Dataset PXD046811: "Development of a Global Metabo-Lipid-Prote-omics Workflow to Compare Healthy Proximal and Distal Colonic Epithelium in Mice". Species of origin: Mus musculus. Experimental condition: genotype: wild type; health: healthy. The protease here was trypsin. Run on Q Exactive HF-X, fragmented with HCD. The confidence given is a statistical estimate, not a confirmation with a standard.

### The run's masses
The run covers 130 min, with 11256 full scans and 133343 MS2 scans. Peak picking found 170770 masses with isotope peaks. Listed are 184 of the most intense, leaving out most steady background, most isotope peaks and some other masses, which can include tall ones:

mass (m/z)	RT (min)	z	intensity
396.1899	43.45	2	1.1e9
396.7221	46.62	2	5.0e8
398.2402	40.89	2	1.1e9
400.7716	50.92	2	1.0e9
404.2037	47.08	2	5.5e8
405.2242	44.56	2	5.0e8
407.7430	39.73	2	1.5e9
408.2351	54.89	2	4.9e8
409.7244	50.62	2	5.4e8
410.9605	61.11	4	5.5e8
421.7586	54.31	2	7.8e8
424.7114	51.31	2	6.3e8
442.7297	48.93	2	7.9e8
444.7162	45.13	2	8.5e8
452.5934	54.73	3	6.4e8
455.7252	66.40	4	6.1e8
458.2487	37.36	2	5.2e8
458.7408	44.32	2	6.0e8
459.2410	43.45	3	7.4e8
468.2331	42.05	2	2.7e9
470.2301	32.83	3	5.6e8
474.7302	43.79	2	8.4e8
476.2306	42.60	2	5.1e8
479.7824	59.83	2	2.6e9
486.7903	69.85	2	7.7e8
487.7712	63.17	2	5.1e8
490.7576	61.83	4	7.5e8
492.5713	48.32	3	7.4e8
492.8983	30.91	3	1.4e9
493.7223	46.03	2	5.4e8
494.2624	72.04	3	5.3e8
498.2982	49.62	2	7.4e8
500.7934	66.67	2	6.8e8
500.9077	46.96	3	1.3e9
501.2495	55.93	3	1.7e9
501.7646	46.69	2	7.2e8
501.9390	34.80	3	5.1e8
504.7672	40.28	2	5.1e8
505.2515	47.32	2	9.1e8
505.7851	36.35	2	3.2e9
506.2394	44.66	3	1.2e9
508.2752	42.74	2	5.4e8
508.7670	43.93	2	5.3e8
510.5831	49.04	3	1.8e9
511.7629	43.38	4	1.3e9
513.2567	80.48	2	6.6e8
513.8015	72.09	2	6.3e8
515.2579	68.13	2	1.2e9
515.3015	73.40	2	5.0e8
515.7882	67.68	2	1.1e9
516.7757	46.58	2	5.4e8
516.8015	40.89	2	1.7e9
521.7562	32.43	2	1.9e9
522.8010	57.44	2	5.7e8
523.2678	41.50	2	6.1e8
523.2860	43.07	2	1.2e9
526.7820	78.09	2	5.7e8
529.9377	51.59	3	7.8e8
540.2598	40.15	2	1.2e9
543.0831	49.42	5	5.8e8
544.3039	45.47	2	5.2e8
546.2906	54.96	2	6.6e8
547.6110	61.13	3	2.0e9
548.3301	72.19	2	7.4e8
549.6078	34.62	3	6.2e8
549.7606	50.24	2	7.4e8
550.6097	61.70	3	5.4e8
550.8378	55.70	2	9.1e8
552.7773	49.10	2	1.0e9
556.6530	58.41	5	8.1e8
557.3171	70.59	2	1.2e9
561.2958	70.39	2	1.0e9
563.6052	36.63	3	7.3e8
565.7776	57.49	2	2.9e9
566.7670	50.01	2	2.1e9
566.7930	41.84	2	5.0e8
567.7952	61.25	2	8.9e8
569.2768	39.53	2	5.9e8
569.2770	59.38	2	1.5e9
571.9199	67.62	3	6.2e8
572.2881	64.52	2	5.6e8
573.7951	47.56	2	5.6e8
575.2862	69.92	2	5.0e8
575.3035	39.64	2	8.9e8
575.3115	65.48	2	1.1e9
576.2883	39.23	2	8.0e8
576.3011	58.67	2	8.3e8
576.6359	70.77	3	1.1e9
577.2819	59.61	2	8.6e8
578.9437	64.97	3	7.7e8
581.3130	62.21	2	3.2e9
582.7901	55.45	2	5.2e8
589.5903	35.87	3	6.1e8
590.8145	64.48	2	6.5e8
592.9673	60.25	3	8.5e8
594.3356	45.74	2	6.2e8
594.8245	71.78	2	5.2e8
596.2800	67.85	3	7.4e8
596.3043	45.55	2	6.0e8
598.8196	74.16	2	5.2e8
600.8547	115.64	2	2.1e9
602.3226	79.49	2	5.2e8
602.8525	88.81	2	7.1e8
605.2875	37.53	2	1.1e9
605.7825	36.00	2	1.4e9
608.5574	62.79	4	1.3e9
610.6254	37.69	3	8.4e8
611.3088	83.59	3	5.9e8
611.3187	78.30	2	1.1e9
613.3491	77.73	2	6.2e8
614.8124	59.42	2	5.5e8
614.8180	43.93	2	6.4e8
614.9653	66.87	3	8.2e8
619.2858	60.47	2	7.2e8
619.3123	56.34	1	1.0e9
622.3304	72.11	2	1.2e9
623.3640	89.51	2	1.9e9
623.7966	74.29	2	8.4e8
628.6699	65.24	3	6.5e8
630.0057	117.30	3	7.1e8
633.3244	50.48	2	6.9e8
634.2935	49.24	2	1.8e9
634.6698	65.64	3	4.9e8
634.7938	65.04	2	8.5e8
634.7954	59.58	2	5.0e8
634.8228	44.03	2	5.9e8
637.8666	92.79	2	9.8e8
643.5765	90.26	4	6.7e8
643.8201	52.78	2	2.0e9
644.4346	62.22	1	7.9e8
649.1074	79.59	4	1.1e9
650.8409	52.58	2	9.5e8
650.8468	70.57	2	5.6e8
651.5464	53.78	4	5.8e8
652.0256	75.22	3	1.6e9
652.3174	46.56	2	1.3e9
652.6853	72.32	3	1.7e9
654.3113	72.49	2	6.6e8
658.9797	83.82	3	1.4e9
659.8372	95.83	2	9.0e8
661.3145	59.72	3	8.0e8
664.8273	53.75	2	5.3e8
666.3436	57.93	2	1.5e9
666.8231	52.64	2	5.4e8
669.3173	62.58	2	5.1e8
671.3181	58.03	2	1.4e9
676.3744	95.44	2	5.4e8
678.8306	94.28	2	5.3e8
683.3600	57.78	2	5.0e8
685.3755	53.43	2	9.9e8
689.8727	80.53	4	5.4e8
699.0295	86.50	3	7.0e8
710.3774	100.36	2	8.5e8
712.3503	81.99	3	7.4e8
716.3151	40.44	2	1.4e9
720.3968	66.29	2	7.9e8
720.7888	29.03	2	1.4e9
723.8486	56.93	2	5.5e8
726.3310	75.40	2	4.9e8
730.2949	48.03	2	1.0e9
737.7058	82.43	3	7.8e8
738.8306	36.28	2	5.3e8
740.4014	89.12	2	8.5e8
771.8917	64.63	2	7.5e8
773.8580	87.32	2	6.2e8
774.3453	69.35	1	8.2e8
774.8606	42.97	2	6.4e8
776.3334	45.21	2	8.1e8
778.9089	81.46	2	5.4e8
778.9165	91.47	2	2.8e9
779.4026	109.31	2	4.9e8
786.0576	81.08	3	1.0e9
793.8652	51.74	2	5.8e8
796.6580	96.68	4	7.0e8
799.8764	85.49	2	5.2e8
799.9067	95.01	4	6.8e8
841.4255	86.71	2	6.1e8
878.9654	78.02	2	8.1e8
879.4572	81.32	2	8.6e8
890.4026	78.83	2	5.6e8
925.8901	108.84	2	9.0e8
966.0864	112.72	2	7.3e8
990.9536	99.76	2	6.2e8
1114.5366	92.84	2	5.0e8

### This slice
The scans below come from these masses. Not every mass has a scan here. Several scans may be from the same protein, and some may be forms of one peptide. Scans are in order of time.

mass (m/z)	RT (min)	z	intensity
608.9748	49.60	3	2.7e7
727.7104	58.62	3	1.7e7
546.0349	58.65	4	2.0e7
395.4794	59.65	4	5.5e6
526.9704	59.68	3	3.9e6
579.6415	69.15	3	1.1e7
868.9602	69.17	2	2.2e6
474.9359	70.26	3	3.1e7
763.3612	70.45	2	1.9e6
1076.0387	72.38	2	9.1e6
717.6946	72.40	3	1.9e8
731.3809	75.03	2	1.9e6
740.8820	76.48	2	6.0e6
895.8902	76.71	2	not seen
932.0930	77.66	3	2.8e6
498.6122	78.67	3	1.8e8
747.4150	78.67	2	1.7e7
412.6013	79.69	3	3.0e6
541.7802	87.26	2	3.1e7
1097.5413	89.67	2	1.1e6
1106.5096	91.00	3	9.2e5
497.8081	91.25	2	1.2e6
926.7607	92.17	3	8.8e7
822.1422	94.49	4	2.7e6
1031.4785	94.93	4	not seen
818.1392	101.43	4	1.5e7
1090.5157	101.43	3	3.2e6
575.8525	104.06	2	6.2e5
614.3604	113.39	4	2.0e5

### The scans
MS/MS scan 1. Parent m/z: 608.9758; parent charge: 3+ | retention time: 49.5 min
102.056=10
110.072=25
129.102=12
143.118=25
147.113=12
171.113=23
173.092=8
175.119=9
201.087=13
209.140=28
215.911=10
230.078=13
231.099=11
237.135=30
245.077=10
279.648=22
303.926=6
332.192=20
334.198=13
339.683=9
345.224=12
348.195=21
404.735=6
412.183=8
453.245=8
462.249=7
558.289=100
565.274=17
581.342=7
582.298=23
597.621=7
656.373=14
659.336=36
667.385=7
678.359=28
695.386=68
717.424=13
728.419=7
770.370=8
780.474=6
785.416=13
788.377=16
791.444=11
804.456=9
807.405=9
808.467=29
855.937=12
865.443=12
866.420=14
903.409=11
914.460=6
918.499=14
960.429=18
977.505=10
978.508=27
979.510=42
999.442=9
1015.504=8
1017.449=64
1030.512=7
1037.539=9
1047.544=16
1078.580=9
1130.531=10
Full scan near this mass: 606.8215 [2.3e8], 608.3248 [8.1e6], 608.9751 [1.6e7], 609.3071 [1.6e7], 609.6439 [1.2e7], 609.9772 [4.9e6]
Plausible peptides: {"NPDRVLIGGDETPEGQK": 0.99}
From: UDP-glucose 6-dehydrogenase (Ugdh, O70475)
Peak assignments: 147.113: y1+ | 332.192: y3+ | 558.289: y5+ | 279.648: y5++ | 659.336: y6+ | 788.377: y7+ | 903.409: y8+ | 960.429: y9+ | 1017.449: y10+ | 1130.531: y11+ | 807.405: y15++ | 855.937: y16++ | 582.298: b5+ | 695.386: b6+ | 348.195: b6++ | 808.467: b7+ | 404.735: b7++ | 1037.539: b10+ | 129.102: y1-H2O+ | 770.370: y7-H2O+ | 999.442: y10-H2O+ | 565.274: b5-NH3+ | 678.359: b6-NH3+ | 339.683: b6-NH3++ | 791.444: b7-NH3+ | 453.245: b9-NH3++ | 667.385: a6+ | 780.474: a7+ | 143.118: int IG-CO | 171.113: int IG | 230.078: int GGD | 231.099: int ET | 245.077: int DE | 412.183: int PEGQ | 581.342: int PDRVL | 102.056: imm(E)
Probable co-eluting peptide: AETEEGPDVLR, 2+, precursor 608.30. Ions: 175.119: y1+ | 201.087: b2+ | 656.373: y6+ | 785.416: y7+ | 914.460: y8+ | 1015.504: y9+

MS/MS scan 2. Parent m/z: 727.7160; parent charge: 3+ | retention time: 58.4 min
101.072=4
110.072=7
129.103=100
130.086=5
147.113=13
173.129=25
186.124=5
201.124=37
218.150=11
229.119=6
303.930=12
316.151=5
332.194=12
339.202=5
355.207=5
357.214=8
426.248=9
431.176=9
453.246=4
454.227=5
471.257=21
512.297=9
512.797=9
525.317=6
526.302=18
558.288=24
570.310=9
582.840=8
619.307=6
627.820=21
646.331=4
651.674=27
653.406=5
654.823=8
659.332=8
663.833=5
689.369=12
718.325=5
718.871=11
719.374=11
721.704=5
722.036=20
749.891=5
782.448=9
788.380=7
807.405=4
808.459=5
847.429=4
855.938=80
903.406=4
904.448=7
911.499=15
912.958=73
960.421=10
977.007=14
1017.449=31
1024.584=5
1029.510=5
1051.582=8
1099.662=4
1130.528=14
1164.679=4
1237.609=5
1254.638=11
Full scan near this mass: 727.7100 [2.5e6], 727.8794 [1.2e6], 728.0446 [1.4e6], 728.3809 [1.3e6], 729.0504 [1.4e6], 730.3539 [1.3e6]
Compared with scan 1, this peptide measures about 356.22 Da heavier. Shared peaks include that scan's y6+, y7+, y8+, y9+, y10+, y11+, y15++ and y16++. Moved by the same mass, divided by the ion's charge: scan 1's b6++ to 526.302 (b9++ here), b7+ to 1164.679 (b10+ here), b7++ to 582.840 (b10++ here).
Plausible peptides: {"DLKNPDRVLIGGDETPEGQK": 0.90}
From: UDP-glucose 6-dehydrogenase (Ugdh, O70475)
Peak assignments: 147.113: y1+ | 332.194: y3+ | 558.288: y5+ | 659.332: y6+ | 788.380: y7+ | 903.406: y8+ | 960.421: y9+ | 1017.449: y10+ | 1130.528: y11+ | 749.891: y14++ | 807.405: y15++ | 855.938: y16++ | 912.958: y17++ | 977.007: y18++ | 651.674: y18+++ | 689.369: y19+++ | 229.119: b2+ | 357.214: b3+ | 471.257: b4+ | 1051.582: b9+ | 526.302: b9++ | 1164.679: b10+ | 582.840: b10++ | 129.103: y1-H2O+ | 130.086: y1-NH3+ | 847.429: y16-NH3++ | 904.448: y17-NH3++ | 339.202: b3-H2O+ | 453.246: b4-H2O+ | 454.227: b4-NH3+ | 201.124: a2+ | 721.704: prec-H2O+++ | 722.036: prec-NH3+++ | 101.072: imm(Q)
Probable co-eluting peptide: SIDDLEEKVAHAK, 2+, precursor 727.88. Ions: 218.150: y2+ | 316.151: b3+ | 355.207: y3+ | 426.248: y4+ | 431.176: b4+ | 525.317: y5+ | 653.406: y6+ | 782.448: y7+ | 911.499: y8+ | 1024.584: y9+ | 1029.510: b9+ | 1237.609: b11+ | 1254.638: y11+

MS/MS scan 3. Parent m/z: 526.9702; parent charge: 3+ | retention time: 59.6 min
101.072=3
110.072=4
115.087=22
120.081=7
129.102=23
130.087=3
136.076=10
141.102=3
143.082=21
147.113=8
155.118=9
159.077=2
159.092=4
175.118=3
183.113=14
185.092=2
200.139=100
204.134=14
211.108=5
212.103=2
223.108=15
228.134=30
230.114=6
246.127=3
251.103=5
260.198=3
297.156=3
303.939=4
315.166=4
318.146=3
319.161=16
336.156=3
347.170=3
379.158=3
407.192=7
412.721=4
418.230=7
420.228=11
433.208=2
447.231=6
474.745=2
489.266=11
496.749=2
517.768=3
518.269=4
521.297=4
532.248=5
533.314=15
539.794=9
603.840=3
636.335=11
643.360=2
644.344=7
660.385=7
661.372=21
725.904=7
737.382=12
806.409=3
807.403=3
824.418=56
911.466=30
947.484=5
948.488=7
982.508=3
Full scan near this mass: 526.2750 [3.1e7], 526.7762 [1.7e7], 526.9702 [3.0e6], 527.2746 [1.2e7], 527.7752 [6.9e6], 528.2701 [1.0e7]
Plausible peptides: {"KMLKPAFIFDGRR": 0.90}
From: UDP-glucose 6-dehydrogenase (Ugdh, O70475)
Peak assignments: 175.118: y1+ | 539.794: y9++ | 603.840: y10++ | 660.385: y11++ | 725.904: y12++ | 447.231: y7-NH3++ | 521.297: prec-NH3+++ | 120.081: imm(F)
Probable co-eluting peptide: NLSTFAVDGK, 2+, precursor 526.28. Ions: 147.113: y1+ | 204.134: y2+ | 228.134: b2+ | 315.166: b3+ | 319.161: y3+ | 418.230: y4+ | 489.266: y5+ | 636.335: y6+ | 737.382: y7+ | 824.418: y8+

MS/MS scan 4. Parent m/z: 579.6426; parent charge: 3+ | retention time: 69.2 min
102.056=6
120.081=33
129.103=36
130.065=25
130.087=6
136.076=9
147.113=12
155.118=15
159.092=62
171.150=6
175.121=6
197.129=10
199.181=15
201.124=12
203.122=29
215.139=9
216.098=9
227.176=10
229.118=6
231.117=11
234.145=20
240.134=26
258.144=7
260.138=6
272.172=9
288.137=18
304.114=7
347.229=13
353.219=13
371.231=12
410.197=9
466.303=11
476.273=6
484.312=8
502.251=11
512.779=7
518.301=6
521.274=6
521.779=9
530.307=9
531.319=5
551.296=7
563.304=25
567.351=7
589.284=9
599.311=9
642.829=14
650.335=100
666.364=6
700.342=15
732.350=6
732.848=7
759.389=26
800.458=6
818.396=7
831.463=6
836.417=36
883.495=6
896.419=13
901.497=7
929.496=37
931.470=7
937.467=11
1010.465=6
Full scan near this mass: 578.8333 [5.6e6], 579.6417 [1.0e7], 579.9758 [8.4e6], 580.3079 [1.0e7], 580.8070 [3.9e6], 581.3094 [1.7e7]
Plausible peptides: {"EKILTTNTWSSELSK": 0.99}
From: UDP-glucose 6-dehydrogenase (Ugdh, O70475)
Peak assignments: 147.113: y1+ | 234.145: y2+ | 347.229: y3+ | 476.273: y4+ | 563.304: y5+ | 650.335: y6+ | 836.417: y7+ | 937.467: y8+ | 258.144: b2+ | 371.231: b3+ | 484.312: b4+ | 800.458: b7+ | 901.497: b8+ | 129.103: y1-H2O+ | 130.087: y1-NH3+ | 818.396: y7-H2O+ | 410.197: y7-NH3++ | 240.134: b2-H2O+ | 353.219: b3-H2O+ | 466.303: b4-H2O+ | 567.351: b5-H2O+ | 883.495: b8-H2O+ | 102.056: a1+ | 197.129: int LT-H2O | 199.181: int IL-CO | 201.124: int LS | 215.139: int LT | 216.098: int TN | 227.176: int IL | 304.114: int SSE | 159.092: imm(W)
Probable co-eluting peptide: VMGLGLSPEEK, 2+, precursor 580.30. Ions: 231.117: b2+ | 288.137: b3+ | 502.251: y4+ | 589.284: y5+ | 759.389: y7+ | 929.496: y9+

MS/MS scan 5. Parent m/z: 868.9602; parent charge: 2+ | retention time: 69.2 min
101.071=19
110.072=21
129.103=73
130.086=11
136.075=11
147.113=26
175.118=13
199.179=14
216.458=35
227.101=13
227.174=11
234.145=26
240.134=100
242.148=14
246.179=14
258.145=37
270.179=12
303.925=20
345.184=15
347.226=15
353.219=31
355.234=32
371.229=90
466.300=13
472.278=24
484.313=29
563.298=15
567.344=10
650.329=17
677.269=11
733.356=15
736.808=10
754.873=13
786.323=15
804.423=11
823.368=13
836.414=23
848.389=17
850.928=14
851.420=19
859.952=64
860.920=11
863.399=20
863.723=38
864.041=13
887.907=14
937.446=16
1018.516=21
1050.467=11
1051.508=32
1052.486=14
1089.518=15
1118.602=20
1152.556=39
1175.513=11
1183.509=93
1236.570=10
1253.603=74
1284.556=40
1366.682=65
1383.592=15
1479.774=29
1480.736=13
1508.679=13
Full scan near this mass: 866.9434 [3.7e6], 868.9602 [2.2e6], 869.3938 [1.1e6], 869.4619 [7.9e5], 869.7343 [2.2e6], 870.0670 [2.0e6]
Same neutral mass as scan 4, in a different charge state and at about the same time. Shared peaks include that scan's b4+, y1+, y2+, y3+, y5+, y6+, y7+ and y8+.
Plausible peptides: {"EKILTTNTWSSELSK": 0.99}
From: UDP-glucose 6-dehydrogenase (Ugdh, O70475)
Peak assignments: 147.113: y1+ | 234.145: y2+ | 347.226: y3+ | 563.298: y5+ | 650.329: y6+ | 836.414: y7+ | 937.446: y8+ | 1051.508: y9+ | 1152.556: y10+ | 1253.603: y11+ | 1366.682: y12+ | 1479.774: y13+ | 804.423: y14++ | 258.145: b2+ | 371.229: b3+ | 484.313: b4+ | 129.103: y1-H2O+ | 130.086: y1-NH3+ | 1236.570: y11-NH3+ | 240.134: b2-H2O+ | 353.219: b3-H2O+ | 466.300: b4-H2O+ | 567.344: b5-H2O+ | 859.952: prec-H2O++ | 199.179: int IL-CO | 227.174: int IL

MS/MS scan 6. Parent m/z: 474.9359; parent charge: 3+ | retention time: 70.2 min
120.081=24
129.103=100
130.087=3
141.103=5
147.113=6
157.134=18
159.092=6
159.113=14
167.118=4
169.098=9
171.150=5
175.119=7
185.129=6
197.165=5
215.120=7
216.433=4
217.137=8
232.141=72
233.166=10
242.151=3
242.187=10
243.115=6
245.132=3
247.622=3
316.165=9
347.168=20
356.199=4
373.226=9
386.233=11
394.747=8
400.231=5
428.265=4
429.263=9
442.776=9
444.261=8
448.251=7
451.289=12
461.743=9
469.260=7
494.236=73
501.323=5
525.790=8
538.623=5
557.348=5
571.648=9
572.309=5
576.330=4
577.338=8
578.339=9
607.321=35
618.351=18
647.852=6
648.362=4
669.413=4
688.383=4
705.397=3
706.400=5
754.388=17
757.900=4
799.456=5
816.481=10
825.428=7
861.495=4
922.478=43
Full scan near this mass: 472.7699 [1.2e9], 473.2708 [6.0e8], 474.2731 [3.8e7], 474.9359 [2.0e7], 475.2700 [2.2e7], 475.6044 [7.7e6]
Compared with scan 3, this peptide measures about 156.10 Da lighter. The peaks in common include scan 3's y1+. Shifted by that mass, divided by the ion's charge: scan 3's y9++ to 461.743 (y8++ here), y10++ to 525.790 (y9++ here), y12++ to 647.852 (y11++ here).
Plausible peptides: {"KMLKPAFIFDGR": 0.99}
From: UDP-glucose 6-dehydrogenase (Ugdh, O70475)
Peak assignments: 175.119: y1+ | 232.141: y2+ | 347.168: y3+ | 494.236: y4+ | 247.622: y4++ | 607.321: y5+ | 754.388: y6+ | 825.428: y7+ | 922.478: y8+ | 461.743: y8++ | 525.790: y9++ | 647.852: y11++ | 373.226: b3+ | 501.323: b4+ | 669.413: b6+ | 816.481: b7+ | 243.115: b2-NH3+ | 356.199: b3-NH3+ | 799.456: b7-NH3+ | 400.231: b7-NH3++ | 469.260: prec-NH3+++ | 141.103: int PA-CO | 169.098: int PA | 217.137: int ML-CO | 242.187: int LK | 245.132: int ML | 316.165: int PAF | 444.261: int KPAF | 120.081: imm(F)

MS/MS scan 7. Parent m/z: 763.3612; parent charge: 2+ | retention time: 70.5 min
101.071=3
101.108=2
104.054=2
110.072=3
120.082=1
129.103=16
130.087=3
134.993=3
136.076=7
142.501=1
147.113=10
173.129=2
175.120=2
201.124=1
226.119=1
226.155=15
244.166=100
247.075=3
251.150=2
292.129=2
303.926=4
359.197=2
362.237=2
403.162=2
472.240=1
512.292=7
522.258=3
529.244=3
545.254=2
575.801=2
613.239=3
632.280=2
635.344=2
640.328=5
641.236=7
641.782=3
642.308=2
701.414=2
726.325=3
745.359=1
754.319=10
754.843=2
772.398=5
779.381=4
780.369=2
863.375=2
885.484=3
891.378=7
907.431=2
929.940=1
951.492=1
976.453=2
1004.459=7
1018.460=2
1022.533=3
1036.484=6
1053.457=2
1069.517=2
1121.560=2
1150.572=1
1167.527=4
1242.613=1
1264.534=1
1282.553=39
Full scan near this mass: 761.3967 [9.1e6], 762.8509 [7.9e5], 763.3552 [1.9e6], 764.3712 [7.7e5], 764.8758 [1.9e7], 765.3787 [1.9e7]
Plausible peptides: {"MDEGAHLHIYDPK": 0.99}
From: UDP-glucose 6-dehydrogenase (Ugdh, O70475)
Peak assignments: 147.113: y1+ | 244.166: y2+ | 359.197: y3+ | 522.258: y4+ | 635.344: y5+ | 772.398: y6+ | 885.484: y7+ | 1022.533: y8+ | 575.801: y10++ | 640.328: y11++ | 247.075: b2+ | 641.236: b6+ | 754.319: b7+ | 891.378: b8+ | 1004.459: b9+ | 1167.527: b10+ | 1282.553: b11+ | 641.782: b11++ | 129.103: y1-H2O+ | 130.087: y1-NH3+ | 226.155: y2-H2O+ | 1264.534: b11-H2O+ | 613.239: a6+ | 726.325: a7+ | 754.843: prec-NH3++ | 251.150: int HL | 529.244: int HIYD | 101.108: imm(K) | 104.054: imm(M) | 110.072: imm(H) | 136.076: imm(Y)

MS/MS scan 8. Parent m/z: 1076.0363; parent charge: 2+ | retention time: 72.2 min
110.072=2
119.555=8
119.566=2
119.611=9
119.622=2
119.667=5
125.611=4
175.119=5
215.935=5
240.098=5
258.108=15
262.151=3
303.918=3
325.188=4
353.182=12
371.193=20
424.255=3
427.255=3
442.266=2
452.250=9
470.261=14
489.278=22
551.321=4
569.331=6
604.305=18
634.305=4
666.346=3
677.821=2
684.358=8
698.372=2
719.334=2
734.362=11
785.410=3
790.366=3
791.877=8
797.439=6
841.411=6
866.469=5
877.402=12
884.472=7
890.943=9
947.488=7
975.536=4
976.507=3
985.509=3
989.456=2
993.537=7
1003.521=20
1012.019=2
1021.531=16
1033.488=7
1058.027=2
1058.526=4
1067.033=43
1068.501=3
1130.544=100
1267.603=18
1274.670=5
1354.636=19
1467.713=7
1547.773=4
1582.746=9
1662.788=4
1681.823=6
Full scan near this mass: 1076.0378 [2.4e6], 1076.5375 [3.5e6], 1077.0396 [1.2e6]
Plausible peptides: {"EQIVVDLSHPGVSADDQVSR": 0.99}
From: UDP-glucose 6-dehydrogenase (Ugdh, O70475)
Peak assignments: 175.119: y1+ | 262.151: y2+ | 489.278: y4+ | 604.305: y5+ | 719.334: y6+ | 790.366: y7+ | 877.402: y8+ | 1033.488: y10+ | 1130.544: y11+ | 1267.603: y12+ | 634.305: y12++ | 1354.636: y13+ | 677.821: y13++ | 1467.713: y14+ | 734.362: y14++ | 1582.746: y15+ | 791.877: y15++ | 1681.823: y16+ | 841.411: y16++ | 890.943: y17++ | 947.488: y18++ | 258.108: b2+ | 371.193: b3+ | 470.261: b4+ | 569.331: b5+ | 684.358: b6+ | 797.439: b7+ | 884.472: b8+ | 1021.531: b9+ | 1274.670: b12+ | 1547.773: b15+ | 1662.788: b16+ | 240.098: b2-H2O+ | 353.182: b3-H2O+ | 452.250: b4-H2O+ | 551.321: b5-H2O+ | 666.346: b6-H2O+ | 866.469: b8-H2O+ | 1003.521: b9-H2O+ | 442.266: a4+ | 993.537: a9+ | 1067.033: prec-H2O++ | 427.255: int IVVD | 110.072: imm(H)

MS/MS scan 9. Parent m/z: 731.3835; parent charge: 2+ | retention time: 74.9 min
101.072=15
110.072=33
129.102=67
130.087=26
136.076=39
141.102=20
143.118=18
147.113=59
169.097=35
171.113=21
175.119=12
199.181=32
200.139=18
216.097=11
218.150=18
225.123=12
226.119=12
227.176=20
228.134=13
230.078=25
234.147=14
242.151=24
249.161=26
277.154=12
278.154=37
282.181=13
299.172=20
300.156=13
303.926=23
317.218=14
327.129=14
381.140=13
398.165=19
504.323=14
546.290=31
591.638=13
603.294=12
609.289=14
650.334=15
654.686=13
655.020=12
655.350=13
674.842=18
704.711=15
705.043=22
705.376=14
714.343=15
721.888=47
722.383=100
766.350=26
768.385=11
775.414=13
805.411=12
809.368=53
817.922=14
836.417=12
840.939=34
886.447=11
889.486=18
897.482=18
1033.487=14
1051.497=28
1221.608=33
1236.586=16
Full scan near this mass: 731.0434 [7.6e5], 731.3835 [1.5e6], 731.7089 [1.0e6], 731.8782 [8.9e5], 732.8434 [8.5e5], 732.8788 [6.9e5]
Plausible peptides: {"ILTT(-18.01)NTWSSELSK": 0.30, "ILT(-18.01)TNTWSSELSK": 0.30, "ILTTNT(-18.01)WSSELSK": 0.30}
Positional isomers that this scan does not fully resolve.
From: UDP-glucose 6-dehydrogenase (Ugdh, O70475)
Peak assignments, assuming the first: 147.113: y1+ | 234.147: y2+ | 650.334: y6+ | 836.417: y7+ | 674.842: y12++ | 227.176: b2+ | 129.102: y1-H2O+ | 130.087: y1-NH3+ | 1033.487: y9-H2O+ | 609.289: y11-H2O++ | 199.181: a2+ | 722.383: prec-H2O++

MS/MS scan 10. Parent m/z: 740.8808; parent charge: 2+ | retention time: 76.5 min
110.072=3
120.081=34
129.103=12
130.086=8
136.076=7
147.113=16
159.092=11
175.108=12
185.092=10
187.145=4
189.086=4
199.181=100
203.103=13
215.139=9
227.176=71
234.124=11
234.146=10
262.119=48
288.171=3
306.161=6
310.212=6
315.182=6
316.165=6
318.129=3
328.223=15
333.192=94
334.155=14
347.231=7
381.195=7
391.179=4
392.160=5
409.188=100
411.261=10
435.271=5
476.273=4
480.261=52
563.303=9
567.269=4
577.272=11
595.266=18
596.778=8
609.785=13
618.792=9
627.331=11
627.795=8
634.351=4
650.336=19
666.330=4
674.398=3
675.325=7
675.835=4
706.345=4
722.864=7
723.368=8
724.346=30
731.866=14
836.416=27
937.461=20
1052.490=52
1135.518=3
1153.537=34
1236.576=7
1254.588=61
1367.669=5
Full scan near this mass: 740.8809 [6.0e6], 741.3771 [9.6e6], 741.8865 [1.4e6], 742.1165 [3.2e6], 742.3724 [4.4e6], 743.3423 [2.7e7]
Against scan 5, this peptide measures about 256.16 Da lighter. The peaks in common include that scan's y1+, y2+, y3+, y5+, y6+, y7+ and y8+.
Plausible peptides: {"ILTTN(+0.98)TWSSELSK": 0.99}
From: UDP-glucose 6-dehydrogenase (Ugdh, O70475)
Peak assignments: 147.113: y1+ | 234.146: y2+ | 347.231: y3+ | 476.273: y4+ | 563.303: y5+ | 650.336: y6+ | 836.416: y7+ | 937.461: y8+ | 1052.490: y9+ | 1153.537: y10+ | 577.272: y10++ | 1254.588: y11+ | 627.795: y11++ | 1367.669: y12+ | 227.176: b2+ | 328.223: b3+ | 129.103: y1-H2O+ | 130.086: y1-NH3+ | 1135.518: y10-H2O+ | 1236.576: y11-H2O+ | 618.792: y11-H2O++ | 310.212: b3-H2O+ | 411.261: b4-H2O+ | 627.331: b6-H2O+ | 199.181: a2+ | 175.108: int TT-CO | 185.092: int TT-H2O | 187.145: int LT-CO | 203.103: int TT | 215.139: int LT | 318.129: int TTN(+0.98) | 159.092: imm(W)

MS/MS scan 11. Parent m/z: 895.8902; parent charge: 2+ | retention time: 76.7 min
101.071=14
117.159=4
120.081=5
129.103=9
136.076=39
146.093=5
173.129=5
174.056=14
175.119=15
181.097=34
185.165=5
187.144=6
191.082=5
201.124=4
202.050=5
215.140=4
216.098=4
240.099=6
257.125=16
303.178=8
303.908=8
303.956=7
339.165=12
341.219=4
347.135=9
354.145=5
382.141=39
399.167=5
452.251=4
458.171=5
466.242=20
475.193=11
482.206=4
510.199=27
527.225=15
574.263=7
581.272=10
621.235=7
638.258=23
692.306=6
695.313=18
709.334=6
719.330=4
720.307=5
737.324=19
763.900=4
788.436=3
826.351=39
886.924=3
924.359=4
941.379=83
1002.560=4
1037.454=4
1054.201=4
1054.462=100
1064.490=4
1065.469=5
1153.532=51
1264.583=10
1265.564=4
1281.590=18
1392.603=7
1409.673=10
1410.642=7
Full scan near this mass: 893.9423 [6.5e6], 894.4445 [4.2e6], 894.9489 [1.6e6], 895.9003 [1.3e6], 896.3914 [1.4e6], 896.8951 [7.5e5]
Plausible peptides: {"YW(+31.99)QQVIDMNDYQR": 0.90}
From: UDP-glucose 6-dehydrogenase (Ugdh, O70475)
Peak assignments: 175.119: y1+ | 303.178: y2+ | 466.242: y3+ | 581.272: y4+ | 695.313: y5+ | 826.351: y6+ | 941.379: y7+ | 1054.462: y8+ | 1153.532: y9+ | 1281.590: y10+ | 382.141: b2+ | 510.199: b3+ | 638.258: b4+ | 737.324: b5+ | 924.359: y7-NH3+ | 621.235: b4-NH3+ | 354.145: a2+ | 482.206: a3+ | 709.334: a5+ | 257.125: int QQ | 341.219: int QVI | 347.135: int W(+31.99)Q | 475.193: int W(+31.99)QQ | 574.263: int W(+31.99)QQV | 101.071: imm(Q) | 136.076: imm(Y)

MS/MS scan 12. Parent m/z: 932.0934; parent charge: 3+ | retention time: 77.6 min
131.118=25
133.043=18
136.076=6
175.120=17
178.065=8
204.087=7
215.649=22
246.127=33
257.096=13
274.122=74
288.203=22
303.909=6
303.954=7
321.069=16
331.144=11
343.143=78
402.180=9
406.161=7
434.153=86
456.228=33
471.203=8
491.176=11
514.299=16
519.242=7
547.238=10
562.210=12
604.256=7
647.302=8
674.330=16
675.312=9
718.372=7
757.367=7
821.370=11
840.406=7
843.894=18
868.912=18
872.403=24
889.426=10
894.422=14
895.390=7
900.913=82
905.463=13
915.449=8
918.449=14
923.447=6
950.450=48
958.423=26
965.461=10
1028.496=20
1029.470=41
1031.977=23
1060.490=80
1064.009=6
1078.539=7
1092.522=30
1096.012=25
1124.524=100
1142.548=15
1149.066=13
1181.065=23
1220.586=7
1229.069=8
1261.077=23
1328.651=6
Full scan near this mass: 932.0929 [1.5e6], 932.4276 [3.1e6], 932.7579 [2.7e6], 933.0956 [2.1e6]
Plausible peptides: {"IC(+57.02)C(+57.02)IGAGYVGGPTC(+57.02)SVIAHM(+15.99)C(+57.02)PEIR": 0.99}
From: UDP-glucose 6-dehydrogenase (Ugdh, O70475)
Peak assignments: 175.120: y1+ | 288.203: y2+ | 514.299: y4+ | 674.330: y5+ | 821.370: y6+ | 958.423: y7+ | 1029.470: y8+ | 1142.548: y9+ | 1328.651: y11+ | 843.894: y14++ | 872.403: y15++ | 900.913: y16++ | 950.450: y17++ | 1031.977: y18++ | 1060.490: y19++ | 1096.012: y20++ | 1124.524: y21++ | 1181.065: y22++ | 1261.077: y23++ | 274.122: b2+ | 434.153: b3+ | 547.238: b4+ | 604.256: b5+ | 895.390: b8+ | 757.367: y6-CH4SO+ | 402.180: y6-H2O++ | 894.422: y7-CH4SO+ | 471.203: y7-NH3++ | 965.461: y8-CH4SO+ | 840.406: y15-CH4SO++ | 868.912: y16-CH4SO++ | 918.449: y17-CH4SO++ | 1028.496: y19-CH4SO++ | 1064.009: y20-CH4SO++ | 1092.522: y21-CH4SO++ | 1149.066: y22-CH4SO++ | 246.127: a2+ | 406.161: a3+ | 519.242: a4+ | 321.069: int C(+57.02)C(+57.02) | 331.144: int C(+57.02)IG | 491.176: int C(+57.02)C(+57.02)IG | 133.043: imm(C(cam)) | 136.076: imm(Y)

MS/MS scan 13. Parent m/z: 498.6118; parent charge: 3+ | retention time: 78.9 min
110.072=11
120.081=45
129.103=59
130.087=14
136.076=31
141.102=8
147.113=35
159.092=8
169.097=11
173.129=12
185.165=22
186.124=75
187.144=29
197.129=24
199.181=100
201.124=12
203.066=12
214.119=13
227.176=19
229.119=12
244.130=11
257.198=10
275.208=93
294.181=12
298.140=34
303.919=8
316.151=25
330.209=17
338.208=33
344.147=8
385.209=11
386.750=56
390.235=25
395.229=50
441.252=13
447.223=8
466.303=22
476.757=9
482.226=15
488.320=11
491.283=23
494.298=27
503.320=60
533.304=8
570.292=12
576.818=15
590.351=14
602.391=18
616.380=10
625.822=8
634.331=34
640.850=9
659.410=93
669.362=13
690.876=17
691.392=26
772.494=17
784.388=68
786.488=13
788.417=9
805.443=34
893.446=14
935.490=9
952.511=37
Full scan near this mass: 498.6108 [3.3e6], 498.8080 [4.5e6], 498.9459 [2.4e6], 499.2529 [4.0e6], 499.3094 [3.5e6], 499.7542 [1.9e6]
Plausible peptides: {"IIDSLFNTVTDKK": 0.99}
From: UDP-glucose 6-dehydrogenase (Ugdh, O70475)
Peak assignments: 147.113: y1+ | 275.208: y2+ | 390.235: y3+ | 491.283: y4+ | 590.351: y5+ | 805.443: y7+ | 952.511: y8+ | 476.757: y8++ | 533.304: y9++ | 576.818: y10++ | 634.331: y11++ | 690.876: y12++ | 227.176: b2+ | 129.103: y1-H2O+ | 130.087: y1-NH3+ | 257.198: y2-H2O+ | 788.417: y7-NH3+ | 935.490: y8-NH3+ | 625.822: y11-NH3++ | 199.181: a2+ | 298.140: int IDS-H2O | 316.151: int IDS | 120.081: imm(F)
Probable co-eluting peptide: NVDVEFFK, 2+, precursor 499.25. Ions: 214.119: b2+ | 294.181: y2+ | 441.252: y3+ | 570.292: y4+ | 669.362: y5+ | 784.388: y6+

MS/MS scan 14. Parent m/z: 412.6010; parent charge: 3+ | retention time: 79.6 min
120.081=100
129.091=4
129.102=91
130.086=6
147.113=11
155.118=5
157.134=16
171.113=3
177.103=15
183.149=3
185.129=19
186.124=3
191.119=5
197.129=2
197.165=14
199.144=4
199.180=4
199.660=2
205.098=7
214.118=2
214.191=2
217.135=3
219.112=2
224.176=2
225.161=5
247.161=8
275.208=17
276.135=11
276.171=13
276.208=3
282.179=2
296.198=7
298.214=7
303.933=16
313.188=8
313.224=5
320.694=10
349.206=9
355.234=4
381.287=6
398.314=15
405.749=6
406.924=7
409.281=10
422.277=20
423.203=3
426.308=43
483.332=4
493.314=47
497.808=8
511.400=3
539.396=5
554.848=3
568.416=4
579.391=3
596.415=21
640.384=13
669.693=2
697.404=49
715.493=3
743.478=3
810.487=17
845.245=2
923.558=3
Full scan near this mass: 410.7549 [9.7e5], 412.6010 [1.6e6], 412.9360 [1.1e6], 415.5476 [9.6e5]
Plausible peptides: {"KIAILGFAFKK": 0.99}
From: UDP-glucose 6-dehydrogenase (Ugdh, O70475)
Peak assignments: 147.113: y1+ | 275.208: y2+ | 422.277: y3+ | 493.314: y4+ | 247.161: y4++ | 640.384: y5+ | 320.694: y5++ | 697.404: y6+ | 349.206: y6++ | 810.487: y7+ | 405.749: y7++ | 497.808: y9++ | 313.224: b3+ | 426.308: b4+ | 539.396: b5+ | 596.415: b6+ | 743.478: b7+ | 129.102: y1-H2O+ | 130.086: y1-NH3+ | 224.176: b2-H2O+ | 225.161: b2-NH3+ | 296.198: b3-NH3+ | 409.281: b4-NH3+ | 579.391: b6-NH3+ | 214.191: a2+ | 398.314: a4+ | 511.400: a5+ | 568.416: a6+ | 406.924: prec-NH3+++ | 157.134: int IA-CO | 171.113: int LG | 177.103: int GF-CO | 185.129: int IA | 191.119: int FA-CO | 205.098: int GF | 219.112: int FA | 276.135: int GFA | 276.171: int FK | 298.214: int IAI | 355.234: int AILG | 423.203: int GFAF | 120.081: imm(F)

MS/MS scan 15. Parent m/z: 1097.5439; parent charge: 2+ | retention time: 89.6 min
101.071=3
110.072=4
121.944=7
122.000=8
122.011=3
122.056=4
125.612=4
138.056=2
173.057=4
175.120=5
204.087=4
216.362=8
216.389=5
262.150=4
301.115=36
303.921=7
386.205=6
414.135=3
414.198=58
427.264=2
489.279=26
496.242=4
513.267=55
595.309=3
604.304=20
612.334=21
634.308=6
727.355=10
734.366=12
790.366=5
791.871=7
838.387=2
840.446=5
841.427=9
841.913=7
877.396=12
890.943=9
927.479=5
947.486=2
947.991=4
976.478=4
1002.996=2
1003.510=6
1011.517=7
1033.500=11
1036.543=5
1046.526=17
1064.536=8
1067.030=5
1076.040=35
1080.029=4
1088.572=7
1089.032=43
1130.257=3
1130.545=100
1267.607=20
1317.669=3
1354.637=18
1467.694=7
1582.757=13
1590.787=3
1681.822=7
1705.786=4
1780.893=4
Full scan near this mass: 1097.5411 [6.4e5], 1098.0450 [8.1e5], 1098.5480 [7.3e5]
Relative to scan 8, this peptide measures about 43.02 Da heavier. The peaks in common include that scan's y14+, y14++, y15+, y15++, y16+, y16++, y17++ and y18++. Shifted by that mass: that scan's b3+ to 414.198, b4+ to 513.267, b5+ to 612.334, b7+ to 840.446, b8+ to 927.479.
Plausible peptides: {"(+43.01)-EQIVVDLSHPGVSADDQVSR": 0.90}
From: UDP-glucose 6-dehydrogenase (Ugdh, O70475)
Peak assignments: 175.120: y1+ | 262.150: y2+ | 489.279: y4+ | 604.304: y5+ | 790.366: y7+ | 877.396: y8+ | 976.478: y9+ | 1033.500: y10+ | 1130.545: y11+ | 1267.607: y12+ | 634.308: y12++ | 1354.637: y13+ | 1467.694: y14+ | 734.366: y14++ | 1582.757: y15+ | 791.871: y15++ | 1681.822: y16+ | 841.427: y16++ | 1780.893: y17+ | 890.943: y17++ | 947.486: y18++ | 1011.517: y19++ | 173.057: b1+ | 301.115: b2+ | 414.198: b3+ | 513.267: b4+ | 612.334: b5+ | 727.355: b6+ | 840.446: b7+ | 927.479: b8+ | 1064.536: b9+ | 1317.669: b12+ | 1590.787: b15+ | 1705.786: b16+ | 1002.996: y19-NH3++ | 496.242: b4-NH3+ | 595.309: b5-NH3+ | 1046.526: b9-H2O+ | 386.205: a3+ | 1036.543: a9+ | 1089.032: prec-NH3++ | 101.071: imm(Q) | 110.072: imm(H) | 947.991: y18++ isotope

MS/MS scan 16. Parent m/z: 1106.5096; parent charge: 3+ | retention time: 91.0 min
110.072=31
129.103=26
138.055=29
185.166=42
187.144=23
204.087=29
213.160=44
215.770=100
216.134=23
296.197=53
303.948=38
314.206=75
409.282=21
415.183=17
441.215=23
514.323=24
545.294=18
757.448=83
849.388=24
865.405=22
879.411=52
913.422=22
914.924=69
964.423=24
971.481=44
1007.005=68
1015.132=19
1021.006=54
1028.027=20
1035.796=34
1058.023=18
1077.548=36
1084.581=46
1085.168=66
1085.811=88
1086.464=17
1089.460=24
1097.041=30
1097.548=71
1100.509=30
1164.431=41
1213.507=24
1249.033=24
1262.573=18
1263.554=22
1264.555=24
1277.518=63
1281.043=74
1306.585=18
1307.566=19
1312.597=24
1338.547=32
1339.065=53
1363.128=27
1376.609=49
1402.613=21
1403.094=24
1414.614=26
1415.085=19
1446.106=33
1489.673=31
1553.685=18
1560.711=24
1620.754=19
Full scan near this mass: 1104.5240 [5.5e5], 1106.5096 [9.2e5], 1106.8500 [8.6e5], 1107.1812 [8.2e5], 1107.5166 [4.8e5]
Plausible peptides: {"LVTISKDPYEAC(+57.02)DGAHALVIC(+57.02)TEW(+31.99)DM(+15.99)FK": 0.85, "something else": 0.15}
From: UDP-glucose 6-dehydrogenase (Ugdh, O70475)
Peak assignments: 441.215: y3+ | 1164.431: y8+ | 1277.518: y9+ | 1489.673: y11+ | 1560.711: y12+ | 849.388: y13++ | 913.422: y15++ | 1086.464: y18++ | 1281.043: y21++ | 1338.547: y22++ | 1402.613: y23++ | 1446.106: y24++ | 1035.796: y26+++ | 213.160: b2+ | 314.206: b3+ | 514.323: b5+ | 757.448: b7+ | 1620.754: b15+ | 879.411: b16++ | 914.924: b17++ | 971.481: b18++ | 1021.006: b19++ | 1077.548: b20++ | 129.103: y1-H2O+ | 1312.597: y10-CH4SO+ | 296.197: b3-H2O+ | 409.282: b4-H2O+ | 185.166: a2+ | 1100.509: prec-H2O+++ | 216.134: int SK | 110.072: imm(H)

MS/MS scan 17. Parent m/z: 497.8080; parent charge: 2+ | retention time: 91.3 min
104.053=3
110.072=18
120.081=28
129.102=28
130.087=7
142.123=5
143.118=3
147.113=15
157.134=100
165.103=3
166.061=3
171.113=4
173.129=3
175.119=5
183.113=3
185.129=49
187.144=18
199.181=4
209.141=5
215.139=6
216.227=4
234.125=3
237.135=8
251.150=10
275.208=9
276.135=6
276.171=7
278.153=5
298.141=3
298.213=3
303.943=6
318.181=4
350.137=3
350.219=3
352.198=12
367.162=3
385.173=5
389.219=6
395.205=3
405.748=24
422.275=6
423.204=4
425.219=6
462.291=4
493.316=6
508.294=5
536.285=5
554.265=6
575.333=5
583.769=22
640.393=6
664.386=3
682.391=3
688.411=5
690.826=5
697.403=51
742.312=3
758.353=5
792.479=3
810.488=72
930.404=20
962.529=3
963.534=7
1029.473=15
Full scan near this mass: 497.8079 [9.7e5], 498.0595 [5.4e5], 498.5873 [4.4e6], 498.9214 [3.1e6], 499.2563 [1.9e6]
Against scan 14, the neutral mass is about 241.18 Da lighter. Shared peaks include scan 14's y1+, y2+, y3+, y4+, y6+, y7+ and y7++. Shifted by that mass: that scan's b4+ to 185.129 (b2+ here), b5+ to 298.213 (b3+ here).
Plausible peptides: {"AILGFAFKK": 0.99}
From: UDP-glucose 6-dehydrogenase (Ugdh, O70475)
Peak assignments: 147.113: y1+ | 275.208: y2+ | 422.275: y3+ | 493.316: y4+ | 697.403: y6+ | 810.488: y7+ | 405.748: y7++ | 462.291: y8++ | 185.129: b2+ | 298.213: b3+ | 129.102: y1-H2O+ | 130.087: y1-NH3+ | 157.134: a2+ | 143.118: int LG-CO | 171.113: int LG | 276.135: int GFA | 276.171: int FK | 318.181: int LGF | 389.219: int LGFA | 423.204: int GFAF | 120.081: imm(F)

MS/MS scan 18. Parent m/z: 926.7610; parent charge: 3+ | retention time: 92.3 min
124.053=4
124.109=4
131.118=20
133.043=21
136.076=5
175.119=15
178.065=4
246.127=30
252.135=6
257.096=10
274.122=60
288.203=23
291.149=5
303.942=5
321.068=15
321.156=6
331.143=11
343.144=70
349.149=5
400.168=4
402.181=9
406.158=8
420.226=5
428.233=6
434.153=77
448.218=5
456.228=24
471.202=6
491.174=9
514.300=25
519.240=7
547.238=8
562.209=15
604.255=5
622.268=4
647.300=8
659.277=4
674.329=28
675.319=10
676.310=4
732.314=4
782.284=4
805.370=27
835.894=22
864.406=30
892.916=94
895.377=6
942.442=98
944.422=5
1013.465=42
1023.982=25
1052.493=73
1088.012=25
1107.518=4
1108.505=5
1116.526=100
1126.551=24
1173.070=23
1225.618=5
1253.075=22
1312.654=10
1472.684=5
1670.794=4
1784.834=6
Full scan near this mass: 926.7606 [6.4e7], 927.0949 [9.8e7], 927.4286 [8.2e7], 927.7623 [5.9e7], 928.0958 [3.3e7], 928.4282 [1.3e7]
Against scan 12, the neutral mass is about 16.00 Da lighter. Recurring here: that scan's b3+, b4+, b5+, b8+, y1+, y2+, y4+ and y5+. Shifted by that mass, divided by the ion's charge: that scan's y6+ to 805.370, y8+ to 1013.465, y9+ to 1126.551, y11+ to 1312.654, y14++ to 835.894.
Plausible peptides: {"IC(+57.02)C(+57.02)IGAGYVGGPTC(+57.02)SVIAHMC(+57.02)PEIR": 0.99}
From: UDP-glucose 6-dehydrogenase (Ugdh, O70475)
Peak assignments: 175.119: y1+ | 288.203: y2+ | 514.300: y4+ | 674.329: y5+ | 805.370: y6+ | 1013.465: y8+ | 1126.551: y9+ | 1225.618: y10+ | 1312.654: y11+ | 1472.684: y12+ | 1670.794: y14+ | 835.894: y14++ | 864.406: y15++ | 1784.834: y16+ | 892.916: y16++ | 1023.982: y18++ | 1052.493: y19++ | 1088.012: y20++ | 1116.526: y21++ | 1173.070: y22++ | 1253.075: y23++ | 274.122: b2+ | 434.153: b3+ | 547.238: b4+ | 604.255: b5+ | 732.314: b7+ | 895.377: b8+ | 1107.518: y21-H2O++ | 246.127: a2+ | 406.158: a3+ | 519.240: a4+ | 321.068: int C(+57.02)C(+57.02) | 331.143: int C(+57.02)IG | 349.149: int GAGY | 402.181: int C(+57.02)IGA | 491.174: int C(+57.02)C(+57.02)IG | 133.043: imm(C(cam)) | 136.076: imm(Y)

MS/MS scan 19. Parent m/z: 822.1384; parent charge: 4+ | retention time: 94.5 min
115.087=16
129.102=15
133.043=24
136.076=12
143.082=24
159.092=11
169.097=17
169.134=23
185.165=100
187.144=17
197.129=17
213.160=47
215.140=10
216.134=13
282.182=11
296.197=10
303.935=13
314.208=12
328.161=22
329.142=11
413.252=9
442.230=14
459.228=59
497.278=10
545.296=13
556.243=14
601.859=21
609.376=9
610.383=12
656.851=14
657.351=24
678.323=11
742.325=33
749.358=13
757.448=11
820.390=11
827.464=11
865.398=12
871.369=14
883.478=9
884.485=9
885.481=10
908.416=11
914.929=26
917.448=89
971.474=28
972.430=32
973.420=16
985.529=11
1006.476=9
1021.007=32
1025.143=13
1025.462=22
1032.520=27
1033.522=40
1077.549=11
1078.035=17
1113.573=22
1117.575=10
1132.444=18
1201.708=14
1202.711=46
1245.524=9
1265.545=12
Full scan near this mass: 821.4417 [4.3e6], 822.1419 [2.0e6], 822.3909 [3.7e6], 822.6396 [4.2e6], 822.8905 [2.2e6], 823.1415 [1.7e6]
Against scan 16, this peptide measures about 31.98 Da lighter. Recurring here: scan 16's b2+, b3+, b7+, b17++, b18++, b19++ and b20++. Shifted by that mass: scan 16's y8+ to 1132.444, y9+ to 1245.524.
Plausible peptides: {"LVTISKDPYEAC(+57.02)DGAHALVIC(+57.02)TEWDM(+15.99)FK": 0.90}
From: UDP-glucose 6-dehydrogenase (Ugdh, O70475)
Peak assignments: 556.243: y4+ | 742.325: y5+ | 871.369: y6+ | 1132.444: y8+ | 1245.524: y9+ | 213.160: b2+ | 314.208: b3+ | 757.448: b7+ | 914.929: b17++ | 971.474: b18++ | 1021.007: b19++ | 1077.549: b20++ | 129.102: y1-H2O+ | 678.323: y5-CH4SO+ | 908.416: y7-CH4SO+ | 296.197: b3-H2O+ | 185.165: a2+ | 133.043: imm(C(cam)) | 136.076: imm(Y) | 159.092: imm(W)

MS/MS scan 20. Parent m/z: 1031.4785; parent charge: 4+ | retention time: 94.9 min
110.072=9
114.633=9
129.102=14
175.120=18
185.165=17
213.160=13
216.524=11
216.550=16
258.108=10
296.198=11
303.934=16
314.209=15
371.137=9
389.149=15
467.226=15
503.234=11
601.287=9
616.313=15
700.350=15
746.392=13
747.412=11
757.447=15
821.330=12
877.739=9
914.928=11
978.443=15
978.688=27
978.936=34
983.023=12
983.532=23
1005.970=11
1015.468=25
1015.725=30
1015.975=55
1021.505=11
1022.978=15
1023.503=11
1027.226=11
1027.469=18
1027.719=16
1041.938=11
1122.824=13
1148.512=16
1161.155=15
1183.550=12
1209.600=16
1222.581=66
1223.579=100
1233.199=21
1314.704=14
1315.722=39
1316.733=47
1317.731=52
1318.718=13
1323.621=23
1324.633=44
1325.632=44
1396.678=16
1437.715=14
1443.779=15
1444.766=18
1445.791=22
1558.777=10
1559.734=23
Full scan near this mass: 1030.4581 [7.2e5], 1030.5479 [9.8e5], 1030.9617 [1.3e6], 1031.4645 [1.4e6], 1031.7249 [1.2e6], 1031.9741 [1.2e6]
Plausible peptides: {"LVTISKDPYEAC(+57.02)DGAHALVIC(+57.02)TEW(+31.99)DM(+15.99)FKELDYER": 0.35, "something else": 0.65}
From: UDP-glucose 6-dehydrogenase (Ugdh, O70475), if the peptide is right
Peak assignments: 175.120: y1+ | 467.226: y3+ | 1041.938: y15++ | 1183.550: y18++ | 877.739: y21+++ | 1122.824: y27+++ | 1161.155: y28+++ | 978.443: y32++++ | 213.160: b2+ | 314.209: b3+ | 757.447: b7+ | 914.928: b17++ | 296.198: b3-H2O+ | 185.165: a2+ | 1027.226: prec-NH3++++ | 110.072: imm(H) | 978.688: y32++++ isotope | 978.936: y32++++ 2nd isotope | 1027.469: prec-NH3++++ isotope | 1027.719: prec-NH3++++ 2nd isotope

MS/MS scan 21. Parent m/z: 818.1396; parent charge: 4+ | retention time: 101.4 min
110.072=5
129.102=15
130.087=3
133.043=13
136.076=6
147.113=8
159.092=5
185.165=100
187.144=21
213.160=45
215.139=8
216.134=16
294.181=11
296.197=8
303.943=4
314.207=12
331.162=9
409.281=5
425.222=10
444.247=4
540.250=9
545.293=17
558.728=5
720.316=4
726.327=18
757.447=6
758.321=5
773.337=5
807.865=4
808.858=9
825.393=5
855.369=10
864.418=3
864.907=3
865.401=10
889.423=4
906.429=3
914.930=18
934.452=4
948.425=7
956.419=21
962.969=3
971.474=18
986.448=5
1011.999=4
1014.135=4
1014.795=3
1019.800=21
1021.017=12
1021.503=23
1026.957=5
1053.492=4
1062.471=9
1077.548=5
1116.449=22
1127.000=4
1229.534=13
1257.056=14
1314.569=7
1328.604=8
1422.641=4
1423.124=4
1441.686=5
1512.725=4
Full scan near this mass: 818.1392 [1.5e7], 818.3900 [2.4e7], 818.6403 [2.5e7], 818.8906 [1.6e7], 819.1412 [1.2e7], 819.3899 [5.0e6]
Relative to scan 19, the neutral mass is about 16.00 Da lighter. The peaks in common include scan 19's b2+, b3+, b7+, b17++, b18++ and b20++. Moved by the same mass: scan 19's y4+ to 540.250, y5+ to 726.327, y6+ to 855.369, y8+ to 1116.449, y9+ to 1229.534.
Plausible peptides: {"LVTISKDPYEAC(+57.02)DGAHALVIC(+57.02)TEWDMFK": 0.99}
From: UDP-glucose 6-dehydrogenase (Ugdh, O70475)
Peak assignments: 147.113: y1+ | 294.181: y2+ | 425.222: y3+ | 540.250: y4+ | 726.327: y5+ | 855.369: y6+ | 956.419: y7+ | 1116.449: y8+ | 558.728: y8++ | 1229.534: y9+ | 1328.604: y10+ | 1441.686: y11+ | 1512.725: y12+ | 825.393: y13++ | 889.423: y15++ | 1026.957: y17++ | 1062.471: y18++ | 1127.000: y19++ | 1257.056: y21++ | 1314.569: y22++ | 948.425: y24+++ | 1019.800: y26+++ | 213.160: b2+ | 314.207: b3+ | 757.447: b7+ | 914.930: b17++ | 971.474: b18++ | 1077.548: b20++ | 129.102: y1-H2O+ | 130.087: y1-NH3+ | 296.197: b3-H2O+ | 409.281: b4-H2O+ | 962.969: b18-NH3++ | 1011.999: b19-H2O++ | 185.165: a2+ | 187.144: int TI-CO | 215.139: int TI | 216.134: int SK | 331.162: int SKD | 444.247: int ISKD | 110.072: imm(H) | 133.043: imm(C(cam)) | 136.076: imm(Y) | 159.092: imm(W)

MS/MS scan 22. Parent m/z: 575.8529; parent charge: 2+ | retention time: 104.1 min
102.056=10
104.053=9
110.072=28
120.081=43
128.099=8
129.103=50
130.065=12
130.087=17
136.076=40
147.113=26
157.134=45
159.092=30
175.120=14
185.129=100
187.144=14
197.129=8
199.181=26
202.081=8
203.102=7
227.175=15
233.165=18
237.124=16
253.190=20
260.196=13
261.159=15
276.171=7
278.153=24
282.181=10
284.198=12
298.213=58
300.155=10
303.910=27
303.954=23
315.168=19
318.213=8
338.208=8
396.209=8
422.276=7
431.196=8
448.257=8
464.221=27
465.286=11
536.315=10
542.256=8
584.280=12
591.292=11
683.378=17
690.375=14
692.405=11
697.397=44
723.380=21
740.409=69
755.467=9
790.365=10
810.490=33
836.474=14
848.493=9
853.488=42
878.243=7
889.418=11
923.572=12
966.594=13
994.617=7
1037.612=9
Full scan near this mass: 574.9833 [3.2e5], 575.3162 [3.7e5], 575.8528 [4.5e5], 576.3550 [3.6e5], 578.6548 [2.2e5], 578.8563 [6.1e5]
Plausible peptides: {"IAILGFAFK(+43.01)K": 0.90}
From: UDP-glucose 6-dehydrogenase (Ugdh, O70475)
Peak assignments: 147.113: y1+ | 318.213: y2+ | 465.286: y3+ | 536.315: y4+ | 683.378: y5+ | 740.409: y6+ | 853.488: y7+ | 1037.612: y9+ | 185.129: b2+ | 298.213: b3+ | 129.103: y1-H2O+ | 130.087: y1-NH3+ | 448.257: y3-NH3+ | 723.380: y6-NH3+ | 836.474: y7-NH3+ | 157.134: a2+ | 199.181: int IL-CO | 227.175: int IL | 284.198: int ILG | 120.081: imm(F)

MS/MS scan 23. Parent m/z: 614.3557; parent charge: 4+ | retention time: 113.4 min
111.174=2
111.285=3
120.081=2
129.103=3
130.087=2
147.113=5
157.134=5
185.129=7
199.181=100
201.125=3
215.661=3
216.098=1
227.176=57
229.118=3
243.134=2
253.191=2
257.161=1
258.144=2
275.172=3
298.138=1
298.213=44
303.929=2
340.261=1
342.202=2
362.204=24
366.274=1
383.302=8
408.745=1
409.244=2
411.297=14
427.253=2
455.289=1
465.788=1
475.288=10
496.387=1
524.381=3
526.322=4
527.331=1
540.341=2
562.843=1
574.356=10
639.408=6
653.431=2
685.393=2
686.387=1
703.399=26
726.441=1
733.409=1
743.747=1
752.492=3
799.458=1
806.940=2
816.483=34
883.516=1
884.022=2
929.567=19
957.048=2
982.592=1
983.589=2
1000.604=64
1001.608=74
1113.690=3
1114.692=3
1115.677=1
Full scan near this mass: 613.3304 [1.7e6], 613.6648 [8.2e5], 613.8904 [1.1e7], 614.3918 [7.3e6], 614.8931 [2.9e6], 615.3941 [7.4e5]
Compared with scan 13, the neutral mass is about 960.58 Da heavier. Recurring here: scan 13's b2+ and y1+. Moved by the same mass, divided by the ion's charge: scan 13's y8++ to 957.048 (y17++ here).
Plausible peptides: {"IIDSLFNTVTDKKIAILGFAFK": 0.90}
From: UDP-glucose 6-dehydrogenase (Ugdh, O70475)
Peak assignments: 147.113: y1+ | 726.441: y13++ | 883.516: y16++ | 957.048: y17++ | 227.176: b2+ | 342.202: b3+ | 129.103: y1-H2O+ | 130.087: y1-NH3+ | 199.181: a2+ | 298.213: int IAI | 411.297: int IAIL | 120.081: imm(F) | 884.022: y16++ isotope

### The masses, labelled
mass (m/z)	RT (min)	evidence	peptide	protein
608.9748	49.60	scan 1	NPDRVLIGGDETPEGQK	Ugdh
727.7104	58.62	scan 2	DLKNPDRVLIGGDETPEGQK	Ugdh
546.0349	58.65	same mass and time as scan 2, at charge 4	DLKNPDRVLIGGDETPEGQK	Ugdh
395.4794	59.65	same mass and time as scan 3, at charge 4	KMLKPAFIFDGRR	Ugdh
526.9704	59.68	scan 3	KMLKPAFIFDGRR	Ugdh
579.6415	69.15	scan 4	EKILTTNTWSSELSK	Ugdh
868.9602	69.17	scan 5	EKILTTNTWSSELSK	Ugdh
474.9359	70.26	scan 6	KMLKPAFIFDGR	Ugdh
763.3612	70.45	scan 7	MDEGAHLHIYDPK	Ugdh
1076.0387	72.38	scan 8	EQIVVDLSHPGVSADDQVSR	Ugdh
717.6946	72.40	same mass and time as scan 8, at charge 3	EQIVVDLSHPGVSADDQVSR	Ugdh
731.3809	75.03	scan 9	ILTT(-18.01)NTWSSELSK (site uncertain)	Ugdh
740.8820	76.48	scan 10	ILTTN(+0.98)TWSSELSK	Ugdh
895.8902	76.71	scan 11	YW(+31.99)QQVIDMNDYQR	Ugdh
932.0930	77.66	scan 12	IC(+57.02)C(+57.02)IGAGYVGGPTC(+57.02)SVIAHM(+15.99)C(+57.02)PEIR	Ugdh
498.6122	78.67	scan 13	IIDSLFNTVTDKK	Ugdh
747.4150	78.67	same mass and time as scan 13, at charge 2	IIDSLFNTVTDKK	Ugdh
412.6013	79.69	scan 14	KIAILGFAFKK	Ugdh
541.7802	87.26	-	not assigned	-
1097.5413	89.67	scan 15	(+43.01)-EQIVVDLSHPGVSADDQVSR	Ugdh
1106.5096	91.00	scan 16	LVTISKDPYEAC(+57.02)DGAHALVIC(+57.02)TEW(+31.99)DM(+15.99)FK	Ugdh
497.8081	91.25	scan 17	AILGFAFKK	Ugdh
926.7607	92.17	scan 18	IC(+57.02)C(+57.02)IGAGYVGGPTC(+57.02)SVIAHMC(+57.02)PEIR	Ugdh
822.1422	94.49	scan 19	LVTISKDPYEAC(+57.02)DGAHALVIC(+57.02)TEWDM(+15.99)FK	Ugdh
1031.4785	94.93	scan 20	LVTISKDPYEAC(+57.02)DGAHALVIC(+57.02)TEW(+31.99)DM(+15.99)FKELDYER (only a guess)	Ugdh, if the peptide is right
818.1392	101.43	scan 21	LVTISKDPYEAC(+57.02)DGAHALVIC(+57.02)TEWDMFK	Ugdh
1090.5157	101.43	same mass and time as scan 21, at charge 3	LVTISKDPYEAC(+57.02)DGAHALVIC(+57.02)TEWDMFK	Ugdh
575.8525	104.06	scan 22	IAILGFAFK(+43.01)K	Ugdh
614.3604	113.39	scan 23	IIDSLFNTVTDKKIAILGFAFK	Ugdh

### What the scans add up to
- Scans 1, 2, 3, 4, 5, 6, 7, 8, 9, 10, 11, 12, 13, 14, 15, 16, 17, 18, 19, 21, 22 and 23: 16 peptides of UDP-glucose 6-dehydrogenase (Ugdh, O70475). These scans cover residues 7-31, 171-190, 206-220, 299-311, 318-340, 358-370, 374-421 and 431-443 of its 493 residues. Scan 20 may belong here too.